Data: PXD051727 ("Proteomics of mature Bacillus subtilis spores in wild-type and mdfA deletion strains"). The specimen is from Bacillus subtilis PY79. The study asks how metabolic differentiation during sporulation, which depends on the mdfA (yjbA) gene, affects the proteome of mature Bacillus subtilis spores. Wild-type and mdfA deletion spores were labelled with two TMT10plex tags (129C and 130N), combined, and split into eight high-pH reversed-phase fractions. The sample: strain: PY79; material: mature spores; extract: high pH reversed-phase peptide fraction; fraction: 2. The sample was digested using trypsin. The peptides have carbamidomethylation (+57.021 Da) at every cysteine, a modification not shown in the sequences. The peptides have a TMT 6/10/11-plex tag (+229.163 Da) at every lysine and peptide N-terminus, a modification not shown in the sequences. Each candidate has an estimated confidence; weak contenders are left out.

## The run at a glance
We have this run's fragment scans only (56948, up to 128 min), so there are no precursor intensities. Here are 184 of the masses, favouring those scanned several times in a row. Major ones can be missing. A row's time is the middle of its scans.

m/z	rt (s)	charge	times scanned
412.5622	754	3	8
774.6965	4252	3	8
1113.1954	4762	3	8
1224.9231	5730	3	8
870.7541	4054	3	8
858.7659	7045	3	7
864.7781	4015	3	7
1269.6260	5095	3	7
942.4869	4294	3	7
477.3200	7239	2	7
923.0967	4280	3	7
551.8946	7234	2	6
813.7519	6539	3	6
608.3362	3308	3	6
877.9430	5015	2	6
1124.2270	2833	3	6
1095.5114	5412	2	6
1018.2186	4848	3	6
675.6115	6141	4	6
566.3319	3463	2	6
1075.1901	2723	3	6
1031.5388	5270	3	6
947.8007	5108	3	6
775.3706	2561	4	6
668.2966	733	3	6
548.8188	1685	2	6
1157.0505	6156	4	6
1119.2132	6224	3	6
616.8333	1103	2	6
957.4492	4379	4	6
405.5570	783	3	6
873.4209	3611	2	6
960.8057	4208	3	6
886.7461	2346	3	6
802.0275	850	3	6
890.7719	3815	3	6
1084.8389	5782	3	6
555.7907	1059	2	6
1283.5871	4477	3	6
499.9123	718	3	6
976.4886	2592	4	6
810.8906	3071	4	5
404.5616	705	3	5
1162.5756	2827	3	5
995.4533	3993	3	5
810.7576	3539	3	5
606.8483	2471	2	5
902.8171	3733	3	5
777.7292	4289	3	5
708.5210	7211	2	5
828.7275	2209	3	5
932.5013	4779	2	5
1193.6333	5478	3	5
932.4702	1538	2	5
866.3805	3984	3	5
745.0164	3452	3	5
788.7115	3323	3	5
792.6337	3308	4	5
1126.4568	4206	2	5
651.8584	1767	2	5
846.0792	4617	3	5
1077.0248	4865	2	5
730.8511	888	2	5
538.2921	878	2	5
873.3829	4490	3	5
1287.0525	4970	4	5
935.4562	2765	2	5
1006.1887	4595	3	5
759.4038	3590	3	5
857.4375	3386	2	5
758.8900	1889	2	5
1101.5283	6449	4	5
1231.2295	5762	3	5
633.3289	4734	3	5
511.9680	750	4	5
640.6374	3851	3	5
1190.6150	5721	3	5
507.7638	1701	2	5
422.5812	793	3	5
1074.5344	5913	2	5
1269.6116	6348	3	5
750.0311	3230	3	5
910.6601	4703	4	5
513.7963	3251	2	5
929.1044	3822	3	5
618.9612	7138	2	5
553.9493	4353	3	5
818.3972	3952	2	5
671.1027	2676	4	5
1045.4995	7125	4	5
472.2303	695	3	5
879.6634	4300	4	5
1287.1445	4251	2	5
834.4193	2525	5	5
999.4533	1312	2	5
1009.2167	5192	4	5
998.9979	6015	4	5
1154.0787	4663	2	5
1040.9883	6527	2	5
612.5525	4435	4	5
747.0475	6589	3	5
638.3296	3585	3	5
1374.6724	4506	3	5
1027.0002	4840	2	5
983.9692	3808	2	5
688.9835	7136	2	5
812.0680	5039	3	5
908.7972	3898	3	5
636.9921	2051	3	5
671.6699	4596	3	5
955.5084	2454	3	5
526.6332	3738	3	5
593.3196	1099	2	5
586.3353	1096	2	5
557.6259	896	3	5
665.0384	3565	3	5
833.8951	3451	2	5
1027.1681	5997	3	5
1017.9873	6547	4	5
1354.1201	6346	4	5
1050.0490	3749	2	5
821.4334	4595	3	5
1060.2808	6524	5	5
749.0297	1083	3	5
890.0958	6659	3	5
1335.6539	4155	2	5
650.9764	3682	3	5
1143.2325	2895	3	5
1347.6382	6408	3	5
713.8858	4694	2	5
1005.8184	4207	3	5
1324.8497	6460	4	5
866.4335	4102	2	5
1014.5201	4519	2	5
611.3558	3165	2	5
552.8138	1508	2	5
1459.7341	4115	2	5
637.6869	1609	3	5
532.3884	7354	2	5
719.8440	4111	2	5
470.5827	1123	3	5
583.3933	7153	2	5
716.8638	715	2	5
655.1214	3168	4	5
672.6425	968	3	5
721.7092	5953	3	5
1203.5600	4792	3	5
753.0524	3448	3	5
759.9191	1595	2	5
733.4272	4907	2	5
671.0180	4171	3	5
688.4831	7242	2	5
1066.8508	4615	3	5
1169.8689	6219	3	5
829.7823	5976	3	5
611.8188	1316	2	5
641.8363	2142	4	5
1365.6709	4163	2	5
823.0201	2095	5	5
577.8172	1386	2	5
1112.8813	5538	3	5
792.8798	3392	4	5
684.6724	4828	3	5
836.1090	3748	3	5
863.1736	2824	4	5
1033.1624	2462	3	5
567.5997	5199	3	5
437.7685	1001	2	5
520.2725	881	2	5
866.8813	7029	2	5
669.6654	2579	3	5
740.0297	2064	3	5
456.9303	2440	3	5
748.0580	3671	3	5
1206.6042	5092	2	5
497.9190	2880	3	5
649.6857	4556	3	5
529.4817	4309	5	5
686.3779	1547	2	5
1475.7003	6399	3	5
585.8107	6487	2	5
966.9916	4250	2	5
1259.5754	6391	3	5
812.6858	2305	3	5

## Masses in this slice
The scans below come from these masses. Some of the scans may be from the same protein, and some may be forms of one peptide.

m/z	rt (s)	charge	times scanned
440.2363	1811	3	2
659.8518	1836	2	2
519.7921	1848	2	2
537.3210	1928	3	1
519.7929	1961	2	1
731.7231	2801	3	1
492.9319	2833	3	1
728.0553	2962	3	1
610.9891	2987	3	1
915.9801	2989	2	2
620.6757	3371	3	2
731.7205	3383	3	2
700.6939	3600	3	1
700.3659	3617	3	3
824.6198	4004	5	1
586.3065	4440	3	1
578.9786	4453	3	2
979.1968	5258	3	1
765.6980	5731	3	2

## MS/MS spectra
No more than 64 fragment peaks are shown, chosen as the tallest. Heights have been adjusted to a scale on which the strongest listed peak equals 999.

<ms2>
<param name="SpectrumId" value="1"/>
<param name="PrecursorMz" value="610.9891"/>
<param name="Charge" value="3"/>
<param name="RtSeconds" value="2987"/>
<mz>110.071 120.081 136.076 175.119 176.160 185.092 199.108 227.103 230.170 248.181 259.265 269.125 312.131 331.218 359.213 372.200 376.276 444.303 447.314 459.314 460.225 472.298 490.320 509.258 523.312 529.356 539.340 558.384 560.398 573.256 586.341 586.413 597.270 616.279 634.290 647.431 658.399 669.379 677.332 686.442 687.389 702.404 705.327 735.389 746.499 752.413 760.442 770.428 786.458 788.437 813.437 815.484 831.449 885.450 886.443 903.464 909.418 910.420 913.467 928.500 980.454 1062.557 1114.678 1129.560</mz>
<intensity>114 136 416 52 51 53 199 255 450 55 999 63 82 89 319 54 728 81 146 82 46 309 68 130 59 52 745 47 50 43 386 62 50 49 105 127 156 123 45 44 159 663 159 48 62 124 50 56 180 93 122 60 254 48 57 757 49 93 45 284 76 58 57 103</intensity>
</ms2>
Annotation: 376.276 y1+ | 539.340 y2+ | 702.404 y3+ | 831.449 y4+ | 928.500 y5+ | 359.213 b1+ | 472.298 b2+ | 586.341 b3+ | 687.389 b4+ | 788.437 b5+ | 903.464 b6+ | 1129.560 b8+ | 813.437 y4-H2O+ | 669.379 b4-H2O+ | 770.428 b5-H2O+ | 885.450 b6-H2O+ | 886.443 b6-NH3+ | 331.218 a1+ | 444.303 a2+ | 760.442 a5+ | 199.108 PE-CO internal | 227.103 PE internal | 136.076 Imm-Y | 230.170 tag ion
What it could be:
1. EINTTDPEYYK, probability 0.99
Another precursor seems to contribute: DDSSAFGAYLHM[Oxidation]GGR, charge 3, m/z 610.29; its peaks: 175.119 y1+ | 460.225 b2+ | 573.256 y5+ | 634.290 b4+ | 705.327 b5+ | 909.418 b7+ | 980.454 b8+

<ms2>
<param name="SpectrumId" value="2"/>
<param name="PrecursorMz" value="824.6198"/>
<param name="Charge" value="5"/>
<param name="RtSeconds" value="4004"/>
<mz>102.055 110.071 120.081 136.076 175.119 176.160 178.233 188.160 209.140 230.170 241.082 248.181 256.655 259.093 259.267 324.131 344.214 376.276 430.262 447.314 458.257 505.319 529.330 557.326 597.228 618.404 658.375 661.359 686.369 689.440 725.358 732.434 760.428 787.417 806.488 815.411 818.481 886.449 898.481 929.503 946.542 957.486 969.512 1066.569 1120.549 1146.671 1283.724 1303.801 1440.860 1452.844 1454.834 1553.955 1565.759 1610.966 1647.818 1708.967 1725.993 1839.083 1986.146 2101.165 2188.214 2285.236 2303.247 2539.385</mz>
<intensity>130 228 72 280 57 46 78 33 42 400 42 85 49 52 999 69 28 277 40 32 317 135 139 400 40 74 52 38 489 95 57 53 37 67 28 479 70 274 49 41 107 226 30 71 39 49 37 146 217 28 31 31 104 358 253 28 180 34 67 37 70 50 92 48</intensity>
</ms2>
Annotation: 376.276 y1+ | 505.319 y2+ | 618.404 y3+ | 689.440 y4+ | 818.481 y5+ | 946.542 y6+ | 1303.801 y7+ | 1440.860 y8+ | 1553.955 y9+ | 1610.966 y10+ | 1725.993 y11+ | 1839.083 y12+ | 1986.146 y13+ | 2101.165 y14+ | 2188.214 y15+ | 344.214 b2+ | 458.257 b3+ | 557.326 b4+ | 686.369 b5+ | 815.411 b6+ | 886.449 b7+ | 957.486 b8+ | 1120.549 b9+ | 1708.967 y11-NH3+ | 2285.236 y16-NH3+ | 430.262 a3+ | 529.330 a4+ | 658.375 a5+ | 787.417 a6+ | 241.082 EE-H2O internal | 259.093 EE internal | 324.131 GEH internal | 102.055 Imm-E | 110.071 Imm-H | 120.081 Imm-F | 136.076 Imm-Y | 230.170 tag ion
What it could be:
1. GGNVEEAAYTGDGEHVNSDFLN[Deamidated]GLHKQEAIEK selected as M+2, probability 0.90

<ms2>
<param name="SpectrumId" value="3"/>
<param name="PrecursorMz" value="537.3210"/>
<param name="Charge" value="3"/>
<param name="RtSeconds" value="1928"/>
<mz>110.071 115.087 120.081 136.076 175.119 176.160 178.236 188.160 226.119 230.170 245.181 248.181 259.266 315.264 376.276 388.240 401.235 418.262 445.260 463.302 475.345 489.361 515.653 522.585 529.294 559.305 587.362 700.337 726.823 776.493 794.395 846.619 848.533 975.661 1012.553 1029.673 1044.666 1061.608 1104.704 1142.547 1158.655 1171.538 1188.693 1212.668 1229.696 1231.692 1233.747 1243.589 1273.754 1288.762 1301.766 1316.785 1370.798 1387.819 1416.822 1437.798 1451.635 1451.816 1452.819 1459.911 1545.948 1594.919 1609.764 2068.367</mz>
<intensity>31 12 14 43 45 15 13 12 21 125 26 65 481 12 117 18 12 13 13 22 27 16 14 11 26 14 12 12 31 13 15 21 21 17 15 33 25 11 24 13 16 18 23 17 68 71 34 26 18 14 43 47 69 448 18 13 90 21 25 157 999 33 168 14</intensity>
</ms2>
Annotation: 376.276 y1+ | 846.619 y3+ | 975.661 y4+ | 1104.704 y5+ | 1233.747 y6+ | 700.337 b4-CH4SO+ | 230.170 tag ion
What it could be:
1. M[Oxidation]EEELKK, probability 0.90

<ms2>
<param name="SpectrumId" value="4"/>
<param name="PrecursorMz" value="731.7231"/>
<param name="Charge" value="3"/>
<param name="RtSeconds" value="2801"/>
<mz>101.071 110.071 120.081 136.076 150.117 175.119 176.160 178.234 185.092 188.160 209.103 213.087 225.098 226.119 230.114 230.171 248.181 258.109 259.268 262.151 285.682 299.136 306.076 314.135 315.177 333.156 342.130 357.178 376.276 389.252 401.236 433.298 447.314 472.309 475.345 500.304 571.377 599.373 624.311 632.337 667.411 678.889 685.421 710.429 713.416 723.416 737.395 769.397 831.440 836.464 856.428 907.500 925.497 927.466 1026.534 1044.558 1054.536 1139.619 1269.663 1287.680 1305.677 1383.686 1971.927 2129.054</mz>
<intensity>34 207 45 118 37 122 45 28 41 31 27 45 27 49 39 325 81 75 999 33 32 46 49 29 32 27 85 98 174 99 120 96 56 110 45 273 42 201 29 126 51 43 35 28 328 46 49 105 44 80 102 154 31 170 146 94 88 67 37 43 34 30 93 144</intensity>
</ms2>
Annotation: 175.119 y1+ | 389.252 y3+ | 632.337 y6+ | 769.397 y7+ | 856.428 y8+ | 927.466 y9+ | 1026.534 y10+ | 1139.619 y11+ | 1383.686 y13+ | 401.236 b2+ | 500.304 b3+ | 599.373 b4+ | 713.416 b5+ | 925.497 b7+ | 1054.536 b8+ | 472.309 a3+ | 571.377 a4+ | 685.421 a5+ | 342.130 PDE internal | 110.071 Imm-H | 230.171 tag ion
What it could be:
1. GNVVNPDEIVASHGADTLR, probability 0.99

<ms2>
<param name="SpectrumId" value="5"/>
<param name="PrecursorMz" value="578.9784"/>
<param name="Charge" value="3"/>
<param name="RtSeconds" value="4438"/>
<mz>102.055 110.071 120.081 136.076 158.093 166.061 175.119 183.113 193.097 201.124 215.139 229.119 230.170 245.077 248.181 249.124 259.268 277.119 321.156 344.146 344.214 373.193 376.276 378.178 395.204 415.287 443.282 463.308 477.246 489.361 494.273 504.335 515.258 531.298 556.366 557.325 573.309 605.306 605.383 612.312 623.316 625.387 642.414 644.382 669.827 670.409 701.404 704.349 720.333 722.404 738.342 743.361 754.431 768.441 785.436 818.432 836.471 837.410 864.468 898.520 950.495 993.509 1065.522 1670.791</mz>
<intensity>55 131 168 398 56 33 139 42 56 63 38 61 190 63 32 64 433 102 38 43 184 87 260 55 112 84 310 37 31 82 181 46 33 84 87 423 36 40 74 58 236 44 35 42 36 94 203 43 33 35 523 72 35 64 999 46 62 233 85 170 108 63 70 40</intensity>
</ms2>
Annotation: 175.119 y1+ | 395.204 y3+ | 494.273 y4+ | 623.316 y5+ | 738.342 y6+ | 837.410 y7+ | 950.495 y8+ | 1065.522 y9+ | 344.214 b1+ | 443.282 b2+ | 557.325 b3+ | 670.409 b4+ | 785.436 b5+ | 898.520 b6+ | 158.093 y1-NH3+ | 321.156 y2-NH3+ | 378.178 y3-NH3+ | 477.246 y4-NH3+ | 605.306 y5-H2O+ | 720.333 y6-H2O+ | 415.287 a2+ | 642.414 a4+ | 573.309 precursor-NH3+++ | 201.124 LD-CO internal | 229.119 LD internal | 245.077 DE internal | 344.146 VDE internal | 102.055 Imm-E | 136.076 Imm-Y | 230.170 tag ion
What it could be:
1. NVNLDLVDEVGYR, probability 0.99

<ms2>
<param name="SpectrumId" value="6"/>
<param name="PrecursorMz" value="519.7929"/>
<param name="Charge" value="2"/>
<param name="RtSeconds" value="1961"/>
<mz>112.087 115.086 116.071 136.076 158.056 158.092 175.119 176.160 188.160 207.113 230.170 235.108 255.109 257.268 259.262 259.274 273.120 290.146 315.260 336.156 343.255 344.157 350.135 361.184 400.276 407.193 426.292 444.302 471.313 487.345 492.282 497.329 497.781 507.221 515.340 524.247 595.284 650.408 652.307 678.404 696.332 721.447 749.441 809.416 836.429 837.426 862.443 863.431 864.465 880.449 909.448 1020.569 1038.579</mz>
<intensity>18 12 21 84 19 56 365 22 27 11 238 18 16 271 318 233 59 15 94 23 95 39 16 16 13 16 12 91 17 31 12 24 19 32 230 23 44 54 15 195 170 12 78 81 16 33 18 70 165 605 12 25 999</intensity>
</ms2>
Annotation: 175.119 y1+ | 290.146 y2+ | 361.184 y3+ | 524.247 y4+ | 595.284 y5+ | 696.332 y6+ | 343.255 b1+ | 444.302 b2+ | 515.340 b3+ | 678.404 b4+ | 749.441 b5+ | 864.465 b6+ | 158.092 y1-NH3+ | 273.120 y2-NH3+ | 344.157 y3-NH3+ | 507.221 y4-NH3+ | 426.292 b2-H2O+ | 497.329 b3-H2O+ | 315.260 a1+ | 487.345 a3+ | 650.408 a4+ | 721.447 a5+ | 1038.579 precursor+ | 336.156 TAY internal | 350.135 YAD internal | 407.193 TAYA internal | 112.087 Imm-R-NH3 | 136.076 Imm-Y | 230.170 tag ion
What it could be:
1. ITAYADR, probability 0.99

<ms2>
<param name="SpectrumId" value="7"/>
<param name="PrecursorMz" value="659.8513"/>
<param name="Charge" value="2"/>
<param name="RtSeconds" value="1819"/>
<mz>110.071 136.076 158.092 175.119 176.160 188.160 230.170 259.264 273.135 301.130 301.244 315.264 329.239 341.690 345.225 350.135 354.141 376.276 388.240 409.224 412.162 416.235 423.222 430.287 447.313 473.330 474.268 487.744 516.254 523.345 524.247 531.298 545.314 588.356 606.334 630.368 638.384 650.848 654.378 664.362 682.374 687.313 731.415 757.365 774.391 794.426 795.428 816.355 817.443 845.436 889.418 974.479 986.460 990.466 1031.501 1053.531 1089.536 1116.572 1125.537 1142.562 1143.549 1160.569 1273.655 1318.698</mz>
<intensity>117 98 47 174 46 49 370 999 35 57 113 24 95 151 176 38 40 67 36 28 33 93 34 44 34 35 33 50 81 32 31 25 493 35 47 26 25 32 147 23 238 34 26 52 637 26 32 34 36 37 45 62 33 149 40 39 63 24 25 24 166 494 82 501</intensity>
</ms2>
Annotation: 175.119 y1+ | 345.225 y3+ | 474.268 y4+ | 774.391 y6+ | 889.418 y7+ | 990.466 y8+ | 329.239 b1+ | 430.287 b2+ | 545.314 b3+ | 682.374 b4+ | 341.690 b4++ | 845.436 b5+ | 423.222 b5++ | 974.479 b6+ | 487.744 b6++ | 1031.501 b7+ | 516.254 b7++ | 158.092 y1-NH3+ | 757.365 y6-NH3+ | 664.362 b4-H2O+ | 301.244 a1+ | 654.378 a4+ | 817.443 a5+ | 650.848 precursor-H2O++ | 1318.698 precursor+ | 273.135 HY-CO internal | 301.130 HY internal | 350.135 YEG internal | 354.141 TDH internal | 110.071 Imm-H | 136.076 Imm-Y | 230.170 tag ion
What it could be:
1. VTDHYEGLR, probability 0.99
Another precursor seems to contribute: ETAVTPDK, charge 2, m/z 659.88; its peaks: 376.276 y1+ | 531.298 b3+ | 588.356 y3+ | 630.368 b4+ | 731.415 b5+

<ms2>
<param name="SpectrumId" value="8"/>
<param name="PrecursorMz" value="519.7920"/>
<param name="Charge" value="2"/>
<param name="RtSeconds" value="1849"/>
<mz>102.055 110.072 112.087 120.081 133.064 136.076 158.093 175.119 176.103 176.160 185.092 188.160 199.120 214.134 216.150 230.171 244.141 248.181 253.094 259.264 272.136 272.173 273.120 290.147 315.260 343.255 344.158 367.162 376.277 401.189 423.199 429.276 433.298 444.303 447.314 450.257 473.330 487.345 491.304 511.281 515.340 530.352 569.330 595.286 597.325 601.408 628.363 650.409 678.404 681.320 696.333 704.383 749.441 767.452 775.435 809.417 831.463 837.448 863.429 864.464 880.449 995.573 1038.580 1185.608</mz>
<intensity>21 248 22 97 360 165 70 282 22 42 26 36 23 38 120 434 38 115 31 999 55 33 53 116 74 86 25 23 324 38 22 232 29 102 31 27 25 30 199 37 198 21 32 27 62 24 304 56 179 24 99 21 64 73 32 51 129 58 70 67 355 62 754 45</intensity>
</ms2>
Same precursor as scan 6, but 2 min earlier. Recurring here: that scan's b3+, b4+, b5+, b6+, y1+, y2+, y5+ and y6+.
Annotation: 175.119 y1+ | 290.147 y2+ | 595.286 y5+ | 696.333 y6+ | 343.255 b1+ | 444.303 b2+ | 515.340 b3+ | 678.404 b4+ | 749.441 b5+ | 864.464 b6+ | 158.093 y1-NH3+ | 272.136 y2-H2O+ | 273.120 y2-NH3+ | 344.158 y3-NH3+ | 315.260 a1+ | 487.345 a3+ | 650.409 a4+ | 511.281 precursor-NH3++ | 1038.580 precursor+ | 112.087 Imm-R-NH3 | 136.076 Imm-Y | 230.171 tag ion
What it could be:
1. ITAYADR, probability 0.99

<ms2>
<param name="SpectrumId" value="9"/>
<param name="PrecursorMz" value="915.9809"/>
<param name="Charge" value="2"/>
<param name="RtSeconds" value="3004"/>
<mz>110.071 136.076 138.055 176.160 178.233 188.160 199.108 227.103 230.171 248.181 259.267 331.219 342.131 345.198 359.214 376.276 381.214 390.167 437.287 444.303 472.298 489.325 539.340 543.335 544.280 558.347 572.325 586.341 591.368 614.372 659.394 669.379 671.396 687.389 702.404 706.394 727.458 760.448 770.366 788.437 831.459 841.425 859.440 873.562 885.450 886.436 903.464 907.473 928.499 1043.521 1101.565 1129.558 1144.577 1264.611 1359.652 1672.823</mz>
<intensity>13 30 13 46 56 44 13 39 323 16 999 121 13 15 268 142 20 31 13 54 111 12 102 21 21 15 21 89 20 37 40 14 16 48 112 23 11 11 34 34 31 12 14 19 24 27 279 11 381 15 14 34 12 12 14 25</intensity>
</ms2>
The same neutral mass as scan 1, in a different charge state and at about the same time. The peaks in common include scan 1's b4+, b5+, b6+, b8+, y1+, y2+, y3+ and y5+.
Annotation: 376.276 y1+ | 539.340 y2+ | 702.404 y3+ | 928.499 y5+ | 1043.521 y6+ | 1144.577 y7+ | 359.214 b1+ | 472.298 b2+ | 586.341 b3+ | 687.389 b4+ | 788.437 b5+ | 903.464 b6+ | 1129.558 b8+ | 669.379 b4-H2O+ | 885.450 b6-H2O+ | 886.436 b6-NH3+ | 331.219 a1+ | 444.303 a2+ | 558.347 a3+ | 659.394 a4+ | 1101.565 a8+ | 907.473 precursor-NH3++ | 199.108 PE-CO internal | 227.103 PE internal | 342.131 DPE internal | 390.167 PEY internal | 136.076 Imm-Y | 230.171 tag ion
What it could be:
1. EINTTDPEYYK, probability 0.99

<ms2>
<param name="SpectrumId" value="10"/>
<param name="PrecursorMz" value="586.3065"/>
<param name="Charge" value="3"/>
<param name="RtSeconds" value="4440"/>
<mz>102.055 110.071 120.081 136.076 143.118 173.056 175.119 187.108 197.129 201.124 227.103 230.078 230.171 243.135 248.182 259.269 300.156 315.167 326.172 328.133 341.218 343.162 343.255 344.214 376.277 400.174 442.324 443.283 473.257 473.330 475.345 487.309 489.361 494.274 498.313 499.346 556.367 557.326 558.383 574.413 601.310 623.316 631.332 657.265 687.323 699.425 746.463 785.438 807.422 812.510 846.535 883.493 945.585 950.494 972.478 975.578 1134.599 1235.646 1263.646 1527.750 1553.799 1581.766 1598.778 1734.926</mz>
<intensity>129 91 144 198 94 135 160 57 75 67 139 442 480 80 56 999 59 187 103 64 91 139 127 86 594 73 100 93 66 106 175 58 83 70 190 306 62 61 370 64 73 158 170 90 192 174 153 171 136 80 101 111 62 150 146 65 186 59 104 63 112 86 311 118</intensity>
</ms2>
Annotation: 175.119 y1+ | 494.274 y4+ | 623.316 y5+ | 950.494 y8+ | 344.214 b1+ | 443.283 b2+ | 557.326 b3+ | 807.422 b5+ | 1134.599 b8+ | 1263.646 b9+ | 1235.646 a9+ | 102.055 Imm-E | 136.076 Imm-Y | 230.171 tag ion
What it could be:
1. NVNLDLVDEVGYR plus a sodium ion in place of a proton (+21.982 Da), site not determined, probability 0.40

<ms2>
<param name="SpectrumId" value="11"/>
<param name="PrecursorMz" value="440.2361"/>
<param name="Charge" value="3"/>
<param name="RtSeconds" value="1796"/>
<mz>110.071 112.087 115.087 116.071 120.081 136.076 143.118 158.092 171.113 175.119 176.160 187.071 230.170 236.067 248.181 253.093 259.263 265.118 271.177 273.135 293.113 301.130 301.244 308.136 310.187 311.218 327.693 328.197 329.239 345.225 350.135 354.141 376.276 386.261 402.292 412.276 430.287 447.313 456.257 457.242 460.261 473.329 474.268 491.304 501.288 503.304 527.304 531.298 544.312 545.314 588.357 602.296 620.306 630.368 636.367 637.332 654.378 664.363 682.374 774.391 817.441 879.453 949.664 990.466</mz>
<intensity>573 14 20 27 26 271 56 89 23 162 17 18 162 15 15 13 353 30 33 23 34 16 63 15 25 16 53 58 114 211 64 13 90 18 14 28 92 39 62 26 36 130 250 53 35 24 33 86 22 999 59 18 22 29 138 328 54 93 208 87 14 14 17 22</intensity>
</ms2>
Same neutral mass as scan 7, in a different charge state and at about the same time. Shared peaks include that scan's b2+, b3+, b4+, y1+, y3+, y4+, y6+ and y8+.
Annotation: 175.119 y1+ | 345.225 y3+ | 474.268 y4+ | 637.332 y5+ | 774.391 y6+ | 990.466 y8+ | 329.239 b1+ | 430.287 b2+ | 545.314 b3+ | 682.374 b4+ | 158.092 y1-NH3+ | 271.177 y2-NH3+ | 328.197 y3-NH3+ | 456.257 y4-H2O+ | 457.242 y4-NH3+ | 620.306 y5-NH3+ | 412.276 b2-H2O+ | 527.304 b3-H2O+ | 664.363 b4-H2O+ | 301.244 a1+ | 402.292 a2+ | 654.378 a4+ | 143.118 GL-CO internal | 171.113 GL internal | 187.071 EG internal | 253.093 DH internal | 265.118 YE-CO internal | 273.135 HY-CO internal | 293.113 YE internal | 301.130 HY internal | 350.135 YEG internal | 354.141 TDH internal | 110.071 Imm-H | 112.087 Imm-R-NH3 | 136.076 Imm-Y | 230.170 tag ion
What it could be:
1. VTDHYEGLR, probability 0.99

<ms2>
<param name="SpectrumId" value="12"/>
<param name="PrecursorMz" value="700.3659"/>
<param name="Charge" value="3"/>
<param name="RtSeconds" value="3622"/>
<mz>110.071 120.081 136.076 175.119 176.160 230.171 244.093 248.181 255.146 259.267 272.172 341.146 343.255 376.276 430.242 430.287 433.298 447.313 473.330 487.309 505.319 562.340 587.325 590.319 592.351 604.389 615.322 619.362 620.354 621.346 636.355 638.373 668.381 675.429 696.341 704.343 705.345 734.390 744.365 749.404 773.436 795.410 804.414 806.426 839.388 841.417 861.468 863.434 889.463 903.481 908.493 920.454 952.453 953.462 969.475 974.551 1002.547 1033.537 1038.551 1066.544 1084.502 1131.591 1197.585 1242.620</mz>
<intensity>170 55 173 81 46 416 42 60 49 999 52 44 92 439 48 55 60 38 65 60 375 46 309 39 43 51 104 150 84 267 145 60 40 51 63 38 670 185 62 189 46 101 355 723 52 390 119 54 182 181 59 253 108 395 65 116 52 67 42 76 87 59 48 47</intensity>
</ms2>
Annotation: 376.276 y1+ | 505.319 y2+ | 619.362 y3+ | 734.390 y4+ | 863.434 y5+ | 920.454 y6+ | 1033.537 y7+ | 343.255 b1+ | 621.346 b3+ | 749.404 b4+ | 806.426 b5+ | 953.462 b6+ | 1066.544 b7+ | 487.309 y2-H2O+ | 889.463 b6-CH4SO+ | 1002.547 b7-CH4SO+ | 1038.551 a7+ | 136.076 Imm-Y | 230.171 tag ion
What it could be:
1. LYN[Deamidated]QGM[Oxidation]ILGEN[Deamidated]NEK, probability 0.70
2. LYN[Deamidated]QGM[Oxidation]ILGENN[Deamidated]EK, probability 0.25

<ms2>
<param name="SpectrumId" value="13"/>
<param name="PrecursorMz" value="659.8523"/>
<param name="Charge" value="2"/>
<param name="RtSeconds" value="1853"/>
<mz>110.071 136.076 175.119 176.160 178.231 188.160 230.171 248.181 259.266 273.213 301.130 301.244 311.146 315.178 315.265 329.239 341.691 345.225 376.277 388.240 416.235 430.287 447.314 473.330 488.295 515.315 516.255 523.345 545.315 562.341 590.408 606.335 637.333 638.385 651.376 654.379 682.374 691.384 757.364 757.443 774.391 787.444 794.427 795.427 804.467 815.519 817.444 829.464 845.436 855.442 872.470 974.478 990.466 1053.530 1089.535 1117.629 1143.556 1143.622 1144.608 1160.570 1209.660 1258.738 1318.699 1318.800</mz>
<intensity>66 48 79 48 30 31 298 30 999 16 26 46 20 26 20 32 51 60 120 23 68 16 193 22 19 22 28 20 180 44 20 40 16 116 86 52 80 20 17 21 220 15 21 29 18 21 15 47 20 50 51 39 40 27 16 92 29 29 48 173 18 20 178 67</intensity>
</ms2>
The same precursor as scan 7. Recurring here: that scan's b4++, b5+, b6+, b7++, y1+, y3+, y6+ and y8+.
Annotation: 175.119 y1+ | 345.225 y3+ | 637.333 y5+ | 774.391 y6+ | 990.466 y8+ | 329.239 b1+ | 430.287 b2+ | 545.315 b3+ | 682.374 b4+ | 341.691 b4++ | 845.436 b5+ | 974.478 b6+ | 516.255 b7++ | 757.364 y6-NH3+ | 301.244 a1+ | 654.379 a4+ | 817.444 a5+ | 1318.699 precursor+ | 110.071 Imm-H | 136.076 Imm-Y | 230.171 tag ion
What it could be:
1. VTDHYEGLR, probability 0.99

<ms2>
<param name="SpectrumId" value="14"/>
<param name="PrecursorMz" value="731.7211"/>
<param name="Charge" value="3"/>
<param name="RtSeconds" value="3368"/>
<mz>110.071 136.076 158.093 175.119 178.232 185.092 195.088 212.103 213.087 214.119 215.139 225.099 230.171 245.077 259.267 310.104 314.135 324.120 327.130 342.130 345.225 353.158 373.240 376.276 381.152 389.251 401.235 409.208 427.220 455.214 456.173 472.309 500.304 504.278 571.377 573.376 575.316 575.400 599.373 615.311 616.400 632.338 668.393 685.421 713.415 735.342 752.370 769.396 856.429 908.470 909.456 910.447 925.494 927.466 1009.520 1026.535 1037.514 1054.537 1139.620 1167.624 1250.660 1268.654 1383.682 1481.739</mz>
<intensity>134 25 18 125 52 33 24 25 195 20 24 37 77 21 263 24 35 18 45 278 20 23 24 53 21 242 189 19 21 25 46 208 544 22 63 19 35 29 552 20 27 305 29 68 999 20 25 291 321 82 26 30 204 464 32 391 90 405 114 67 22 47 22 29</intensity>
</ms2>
Same precursor as scan 4, but 9 min later. Recurring here: that scan's y3+, y6+, y7+, y8+, y9+, y10+, y11+ and y13+.
Annotation: 175.119 y1+ | 389.251 y3+ | 504.278 y4+ | 575.316 y5+ | 632.338 y6+ | 769.396 y7+ | 856.429 y8+ | 927.466 y9+ | 1026.535 y10+ | 1139.620 y11+ | 1268.654 y12+ | 1383.682 y13+ | 401.235 b2+ | 500.304 b3+ | 599.373 b4+ | 713.415 b5+ | 925.494 b7+ | 1054.537 b8+ | 1167.624 b9+ | 158.093 y1-NH3+ | 615.311 y6-NH3+ | 752.370 y7-NH3+ | 909.456 y9-H2O+ | 910.447 y9-NH3+ | 1250.660 y12-H2O+ | 908.470 b7-NH3+ | 1037.514 b8-NH3+ | 373.240 a2+ | 472.309 a3+ | 571.377 a4+ | 685.421 a5+ | 185.092 PD-CO internal | 195.088 HG internal | 212.103 NP internal | 213.087 PD internal | 214.119 NV internal | 215.139 TL internal | 225.099 SH internal | 245.077 DE internal | 324.120 PDE-H2O internal | 327.130 NPD internal | 342.130 PDE internal | 353.158 ASHG internal | 381.152 HGAD internal | 455.214 PDEI internal | 456.173 NPDE internal | 110.071 Imm-H | 230.171 tag ion
What it could be:
1. GNVVNPDEIVASHGADTLR, probability 0.99

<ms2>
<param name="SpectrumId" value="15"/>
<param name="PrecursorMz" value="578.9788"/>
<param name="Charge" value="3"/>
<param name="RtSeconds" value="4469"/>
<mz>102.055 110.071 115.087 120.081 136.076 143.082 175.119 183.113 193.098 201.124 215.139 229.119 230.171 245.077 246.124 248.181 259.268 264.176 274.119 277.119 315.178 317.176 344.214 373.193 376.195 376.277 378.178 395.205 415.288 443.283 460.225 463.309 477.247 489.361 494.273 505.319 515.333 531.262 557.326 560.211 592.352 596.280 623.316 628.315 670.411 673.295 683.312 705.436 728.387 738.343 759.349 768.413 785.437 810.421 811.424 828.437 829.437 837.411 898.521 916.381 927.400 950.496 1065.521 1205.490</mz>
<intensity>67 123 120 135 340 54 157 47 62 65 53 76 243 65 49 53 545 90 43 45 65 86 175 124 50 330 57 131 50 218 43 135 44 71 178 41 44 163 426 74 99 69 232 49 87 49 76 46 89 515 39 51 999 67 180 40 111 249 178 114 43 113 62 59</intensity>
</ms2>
Same precursor as scan 5. Shared peaks include scan 5's y1+, y3+, y4+, y5+, y6+, y7+, y8+ and y9+.
Annotation: 175.119 y1+ | 395.205 y3+ | 494.273 y4+ | 623.316 y5+ | 738.343 y6+ | 837.411 y7+ | 950.496 y8+ | 1065.521 y9+ | 344.214 b1+ | 443.283 b2+ | 557.326 b3+ | 670.411 b4+ | 785.437 b5+ | 898.521 b6+ | 378.178 y3-NH3+ | 477.247 y4-NH3+ | 768.413 b5-NH3+ | 415.288 a2+ | 201.124 LD-CO internal | 229.119 LD internal | 245.077 DE internal | 102.055 Imm-E | 136.076 Imm-Y | 230.171 tag ion
What it could be:
1. NVNLDLVDEVGYR, probability 0.99

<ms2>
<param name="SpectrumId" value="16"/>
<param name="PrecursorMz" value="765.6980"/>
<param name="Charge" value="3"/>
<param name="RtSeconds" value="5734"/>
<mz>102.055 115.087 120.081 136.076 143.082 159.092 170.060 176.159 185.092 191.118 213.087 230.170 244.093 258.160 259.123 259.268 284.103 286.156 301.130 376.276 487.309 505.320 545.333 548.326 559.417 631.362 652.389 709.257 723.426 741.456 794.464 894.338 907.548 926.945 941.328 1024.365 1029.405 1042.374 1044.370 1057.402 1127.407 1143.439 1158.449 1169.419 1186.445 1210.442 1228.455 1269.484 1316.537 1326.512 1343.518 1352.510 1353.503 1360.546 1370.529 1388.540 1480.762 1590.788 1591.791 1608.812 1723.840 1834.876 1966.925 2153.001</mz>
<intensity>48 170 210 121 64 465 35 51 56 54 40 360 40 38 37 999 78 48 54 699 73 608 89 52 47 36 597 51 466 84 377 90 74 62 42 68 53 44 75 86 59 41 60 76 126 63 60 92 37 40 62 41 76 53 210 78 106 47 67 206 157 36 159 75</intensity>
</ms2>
Annotation: none
What it could be: no reliable match

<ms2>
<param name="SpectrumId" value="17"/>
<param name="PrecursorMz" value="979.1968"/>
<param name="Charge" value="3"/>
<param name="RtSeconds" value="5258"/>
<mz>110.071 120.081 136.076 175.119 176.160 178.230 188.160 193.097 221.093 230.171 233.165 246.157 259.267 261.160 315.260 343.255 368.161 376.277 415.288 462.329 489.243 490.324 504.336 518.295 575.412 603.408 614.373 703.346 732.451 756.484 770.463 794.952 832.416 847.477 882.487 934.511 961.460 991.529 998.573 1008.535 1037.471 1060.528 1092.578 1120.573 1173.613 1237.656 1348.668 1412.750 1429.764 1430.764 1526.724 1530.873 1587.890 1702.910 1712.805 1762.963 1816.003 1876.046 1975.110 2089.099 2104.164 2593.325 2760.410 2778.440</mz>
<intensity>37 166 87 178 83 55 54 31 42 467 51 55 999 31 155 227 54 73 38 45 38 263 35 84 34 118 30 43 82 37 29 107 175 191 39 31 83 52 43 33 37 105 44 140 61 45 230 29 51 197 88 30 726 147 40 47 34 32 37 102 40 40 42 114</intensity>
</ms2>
Annotation: 175.119 y1+ | 518.295 y4+ | 832.416 y8+ | 961.460 y9+ | 1060.528 y10+ | 1173.613 y11+ | 1530.873 y12+ | 1587.890 y13+ | 1702.910 y14+ | 1816.003 y15+ | 2089.099 y18+ | 2593.325 y22+ | 343.255 b1+ | 490.324 b2+ | 603.408 b3+ | 732.451 b4+ | 847.477 b5+ | 934.511 b6+ | 991.529 b7+ | 1120.573 b8+ | 1762.963 b12+ | 1876.046 b13+ | 1975.110 b14+ | 2104.164 b15+ | 315.260 a1+ | 462.329 a2+ | 575.412 a3+ | 1092.578 a8+ | 233.165 FI-CO internal | 261.160 FI internal | 415.288 GK internal | 120.081 Imm-F | 230.171 tag ion
What it could be:
1. LFIEDSGELN[Deamidated]GKIVEGAGETLER, probability 0.99

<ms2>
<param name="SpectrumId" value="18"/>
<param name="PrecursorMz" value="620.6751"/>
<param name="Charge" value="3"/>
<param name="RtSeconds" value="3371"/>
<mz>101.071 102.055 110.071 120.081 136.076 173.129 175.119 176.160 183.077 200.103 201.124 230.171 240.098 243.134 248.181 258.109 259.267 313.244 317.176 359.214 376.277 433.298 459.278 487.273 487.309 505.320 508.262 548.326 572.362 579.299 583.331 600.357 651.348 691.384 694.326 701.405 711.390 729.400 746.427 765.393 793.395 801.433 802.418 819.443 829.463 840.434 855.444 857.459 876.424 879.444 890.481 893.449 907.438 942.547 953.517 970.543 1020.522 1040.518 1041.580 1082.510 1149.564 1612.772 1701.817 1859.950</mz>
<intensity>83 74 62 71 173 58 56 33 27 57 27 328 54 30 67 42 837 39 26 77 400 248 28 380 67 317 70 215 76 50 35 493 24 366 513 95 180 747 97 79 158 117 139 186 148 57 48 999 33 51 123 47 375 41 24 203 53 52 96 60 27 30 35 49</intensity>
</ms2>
Annotation: 376.277 y1+ | 505.320 y2+ | 691.384 y4+ | 819.443 y5+ | 890.481 y6+ | 359.214 b1+ | 487.273 b2+ | 600.357 b3+ | 729.400 b4+ | 857.459 b5+ | 970.543 b6+ | 1041.580 b7+ | 487.309 y2-H2O+ | 801.433 y5-H2O+ | 802.418 y5-NH3+ | 583.331 b3-NH3+ | 711.390 b4-H2O+ | 840.434 b5-NH3+ | 953.517 b6-NH3+ | 459.278 a2+ | 572.362 a3+ | 701.405 a4+ | 829.463 a5+ | 942.547 a6+ | 200.103 AQ internal | 240.098 EQ-H2O internal | 243.134 LE internal | 258.109 EQ internal | 101.071 Imm-Q | 102.055 Imm-E | 230.171 tag ion
What it could be:
1. EQLEQLAQADEK, probability 0.99

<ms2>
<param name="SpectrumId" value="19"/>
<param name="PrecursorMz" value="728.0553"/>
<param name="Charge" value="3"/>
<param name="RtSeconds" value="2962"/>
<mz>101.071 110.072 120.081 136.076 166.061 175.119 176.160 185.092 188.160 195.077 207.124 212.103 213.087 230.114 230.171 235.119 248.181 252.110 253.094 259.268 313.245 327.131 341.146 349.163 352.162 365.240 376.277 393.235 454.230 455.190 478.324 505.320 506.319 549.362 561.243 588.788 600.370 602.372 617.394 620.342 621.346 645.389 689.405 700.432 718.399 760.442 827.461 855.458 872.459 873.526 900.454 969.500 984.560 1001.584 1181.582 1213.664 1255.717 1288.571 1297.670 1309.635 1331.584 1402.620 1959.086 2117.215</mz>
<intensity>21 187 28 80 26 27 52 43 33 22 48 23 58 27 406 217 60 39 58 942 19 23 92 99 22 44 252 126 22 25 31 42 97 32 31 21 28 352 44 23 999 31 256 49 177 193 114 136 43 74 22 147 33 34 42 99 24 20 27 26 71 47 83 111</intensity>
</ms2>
Annotation: 376.277 y1+ | 505.320 y2+ | 602.372 y3+ | 689.405 y4+ | 760.442 y5+ | 873.526 y6+ | 1001.584 y7+ | 1213.664 y9+ | 393.235 b1+ | 506.319 b2+ | 621.346 b3+ | 718.399 b4+ | 855.458 b5+ | 969.500 b6+ | 1181.582 b8+ | 1309.635 b9+ | 984.560 y7-NH3+ | 365.240 a1+ | 478.324 a2+ | 827.461 a5+ | 185.092 SP internal | 207.124 PH-CO internal | 212.103 NP internal | 213.087 DP internal | 235.119 PH internal | 252.110 HN internal | 327.131 NPD internal | 341.146 PDQ internal | 349.163 PHN internal | 454.230 PDQL internal | 455.190 NPDQ internal | 561.243 PHNPD internal | 101.071 Imm-Q | 110.072 Imm-H | 136.076 Imm-Y | 230.171 tag ion
What it could be:
1. YIDPHNPDQLASPEK, probability 0.99

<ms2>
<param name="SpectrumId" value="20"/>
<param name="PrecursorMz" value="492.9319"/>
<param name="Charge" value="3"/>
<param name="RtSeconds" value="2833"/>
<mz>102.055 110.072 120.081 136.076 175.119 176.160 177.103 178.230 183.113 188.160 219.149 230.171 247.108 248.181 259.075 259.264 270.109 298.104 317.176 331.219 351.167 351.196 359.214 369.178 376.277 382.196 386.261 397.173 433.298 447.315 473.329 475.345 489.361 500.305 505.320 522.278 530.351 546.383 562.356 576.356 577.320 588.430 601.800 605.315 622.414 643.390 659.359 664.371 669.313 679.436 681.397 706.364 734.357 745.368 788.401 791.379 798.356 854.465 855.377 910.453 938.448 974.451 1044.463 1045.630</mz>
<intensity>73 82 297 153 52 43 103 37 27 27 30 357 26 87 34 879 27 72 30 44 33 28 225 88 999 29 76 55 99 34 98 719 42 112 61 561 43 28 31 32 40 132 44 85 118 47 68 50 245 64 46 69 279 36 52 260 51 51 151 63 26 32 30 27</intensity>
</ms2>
Annotation: 376.277 y1+ | 475.345 y2+ | 622.414 y3+ | 679.436 y4+ | 359.214 b1+ | 522.278 b2+ | 669.313 b3+ | 798.356 b4+ | 855.377 b5+ | 605.315 b3-CH4SO+ | 734.357 b4-CH4SO+ | 791.379 b5-CH4SO+ | 938.448 b6-CH4SO+ | 331.219 a1+ | 102.055 Imm-E | 120.081 Imm-F | 136.076 Imm-Y | 230.171 tag ion
What it could be:
1. EYM[Oxidation]EGFVK, probability 0.99

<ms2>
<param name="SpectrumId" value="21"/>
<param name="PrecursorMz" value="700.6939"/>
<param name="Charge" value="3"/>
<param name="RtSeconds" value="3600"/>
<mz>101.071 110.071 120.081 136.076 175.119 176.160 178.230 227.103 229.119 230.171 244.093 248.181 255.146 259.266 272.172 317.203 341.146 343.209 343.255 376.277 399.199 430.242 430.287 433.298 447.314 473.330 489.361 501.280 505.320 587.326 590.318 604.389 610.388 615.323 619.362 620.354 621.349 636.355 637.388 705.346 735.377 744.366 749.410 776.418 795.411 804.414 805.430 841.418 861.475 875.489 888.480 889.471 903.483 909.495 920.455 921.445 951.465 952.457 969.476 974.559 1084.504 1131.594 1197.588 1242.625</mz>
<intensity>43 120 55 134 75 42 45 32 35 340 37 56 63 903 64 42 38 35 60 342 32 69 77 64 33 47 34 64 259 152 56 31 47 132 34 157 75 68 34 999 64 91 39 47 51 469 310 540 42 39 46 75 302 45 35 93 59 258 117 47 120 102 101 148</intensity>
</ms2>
Annotation: 175.119 y1+ | 272.172 y2+ | 343.209 y3+ | 430.242 y4+ | 501.280 y5+ | 615.323 y6+ | 744.366 y7+ | 841.418 y8+ | 969.476 y9+ | 1084.504 y10+ | 1197.588 y11+ | 317.203 b1+ | 430.287 b2+ | 590.318 b3+ | 705.346 b4+ | 804.414 b5+ | 903.483 b6+ | 1131.594 b8+ | 255.146 y2-NH3+ | 951.465 y9-H2O+ | 952.457 y9-NH3+ | 1242.625 b9-NH3+ | 776.418 a5+ | 875.489 a6+ | 227.103 PE internal | 229.119 LD internal | 244.093 DQ internal | 341.146 DQP internal | 101.071 Imm-Q | 230.171 tag ion
What it could be:
1. SLCDVVLDQPENASAPR, probability 0.99

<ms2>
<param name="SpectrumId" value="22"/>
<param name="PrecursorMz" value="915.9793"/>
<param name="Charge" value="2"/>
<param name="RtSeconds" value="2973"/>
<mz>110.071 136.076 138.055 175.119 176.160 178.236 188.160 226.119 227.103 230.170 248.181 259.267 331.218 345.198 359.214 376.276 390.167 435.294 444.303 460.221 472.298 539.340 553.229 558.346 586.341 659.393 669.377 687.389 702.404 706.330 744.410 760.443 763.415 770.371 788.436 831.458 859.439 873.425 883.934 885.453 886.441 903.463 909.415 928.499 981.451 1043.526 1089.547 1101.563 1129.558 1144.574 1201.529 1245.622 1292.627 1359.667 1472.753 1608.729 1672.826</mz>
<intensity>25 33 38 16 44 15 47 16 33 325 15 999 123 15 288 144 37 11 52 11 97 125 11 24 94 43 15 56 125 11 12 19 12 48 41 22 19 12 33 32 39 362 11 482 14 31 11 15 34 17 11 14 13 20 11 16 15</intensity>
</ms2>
Same neutral mass as scan 1, in a different charge state and at about the same time. Recurring here: that scan's b4+, b5+, b6+, b8+, y1+, y2+, y3+ and y5+.
Annotation: 376.276 y1+ | 539.340 y2+ | 702.404 y3+ | 928.499 y5+ | 1043.526 y6+ | 1144.574 y7+ | 1245.622 y8+ | 1359.667 y9+ | 1472.753 y10+ | 359.214 b1+ | 472.298 b2+ | 586.341 b3+ | 687.389 b4+ | 788.436 b5+ | 903.463 b6+ | 1129.558 b8+ | 1292.627 b9+ | 669.377 b4-H2O+ | 885.453 b6-H2O+ | 886.441 b6-NH3+ | 331.218 a1+ | 444.303 a2+ | 558.346 a3+ | 659.393 a4+ | 760.443 a5+ | 1101.563 a8+ | 227.103 PE internal | 390.167 PEY internal | 553.229 PEYY internal | 136.076 Imm-Y | 230.170 tag ion
What it could be:
1. EINTTDPEYYK, probability 0.99

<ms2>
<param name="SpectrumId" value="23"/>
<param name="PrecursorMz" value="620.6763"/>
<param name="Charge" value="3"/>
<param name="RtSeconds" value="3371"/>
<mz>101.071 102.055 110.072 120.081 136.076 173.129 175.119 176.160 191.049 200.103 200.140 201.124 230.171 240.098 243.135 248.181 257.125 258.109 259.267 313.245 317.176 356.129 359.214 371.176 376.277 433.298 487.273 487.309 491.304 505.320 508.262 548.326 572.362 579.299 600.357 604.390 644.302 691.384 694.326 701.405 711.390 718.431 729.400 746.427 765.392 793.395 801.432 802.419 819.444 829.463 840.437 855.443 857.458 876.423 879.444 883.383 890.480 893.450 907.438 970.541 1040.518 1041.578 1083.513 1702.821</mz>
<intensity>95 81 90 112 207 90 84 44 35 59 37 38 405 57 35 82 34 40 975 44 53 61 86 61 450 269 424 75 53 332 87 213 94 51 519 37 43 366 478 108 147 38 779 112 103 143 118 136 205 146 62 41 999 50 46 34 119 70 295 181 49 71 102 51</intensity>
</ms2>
Same precursor as scan 18 and at about the same time. Recurring here: scan 18's b5+, b6+, b7+, y1+, y2+, y4+, y5+ and y6+.
Annotation: 376.277 y1+ | 505.320 y2+ | 691.384 y4+ | 819.444 y5+ | 890.480 y6+ | 359.214 b1+ | 487.273 b2+ | 600.357 b3+ | 729.400 b4+ | 857.458 b5+ | 970.541 b6+ | 1041.578 b7+ | 487.309 y2-H2O+ | 801.432 y5-H2O+ | 802.419 y5-NH3+ | 711.390 b4-H2O+ | 840.437 b5-NH3+ | 572.362 a3+ | 701.405 a4+ | 829.463 a5+ | 200.103 AQ internal | 240.098 EQ-H2O internal | 243.135 LE internal | 258.109 EQ internal | 101.071 Imm-Q | 102.055 Imm-E | 230.171 tag ion
What it could be:
1. EQLEQLAQADEK, probability 0.99

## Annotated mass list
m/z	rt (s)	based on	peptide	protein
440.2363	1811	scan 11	VTDHYEGLR	leuS
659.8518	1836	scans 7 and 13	VTDHYEGLR	leuS
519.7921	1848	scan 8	ITAYADR	leuS
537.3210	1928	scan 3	M[Oxidation]EEELKK	ywdI
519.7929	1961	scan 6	ITAYADR	leuS
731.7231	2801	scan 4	GNVVNPDEIVASHGADTLR	leuS
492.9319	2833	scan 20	EYM[Oxidation]EGFVK	leuS
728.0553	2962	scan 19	YIDPHNPDQLASPEK	leuS
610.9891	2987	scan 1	EINTTDPEYYK	leuS
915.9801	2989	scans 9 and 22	EINTTDPEYYK	leuS
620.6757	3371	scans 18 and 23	EQLEQLAQADEK	leuS
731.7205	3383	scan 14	GNVVNPDEIVASHGADTLR	leuS
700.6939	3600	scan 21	SLCDVVLDQPENASAPR	ywdI
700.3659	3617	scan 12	LYN[Deamidated]QGM[Oxidation]ILGEN[Deamidated]NEK (site uncertain)	leuS
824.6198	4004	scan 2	GGNVEEAAYTGDGEHVNSDFLN[Deamidated]GLHKQEAIEK selected as M+2	leuS
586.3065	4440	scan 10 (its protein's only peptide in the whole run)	NVNLDLVDEVGYR with a sodium ion in place of a proton (+21.982 Da) (unlocalised) (only a guess)	resC, if the peptide is right (rests on one peptide)
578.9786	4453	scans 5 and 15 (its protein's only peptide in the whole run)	NVNLDLVDEVGYR	resC (rests on one peptide)
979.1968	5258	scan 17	LFIEDSGELN[Deamidated]GKIVEGAGETLER	leuS
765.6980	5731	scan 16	unknown	-

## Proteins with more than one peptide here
- Scans 1, 2, 4, 6, 7, 8, 9, 11, 12, 13, 14, 17, 18, 19, 20, 22 and 23: 10 peptides of Leucine--tRNA ligase (leuS, P36430). These scans cover residues 123-133, 194-200, 362-393, 503-517, 563-576, 582-600, 633-655, 664-672, 696-703 and 767-778 of its 804 residues.
- Scans 3 and 21: 2 peptides of Uncharacterized protein YwdI (ywdI, P39617). These scans cover residues 12-18 and 37-53 of its 105 residues.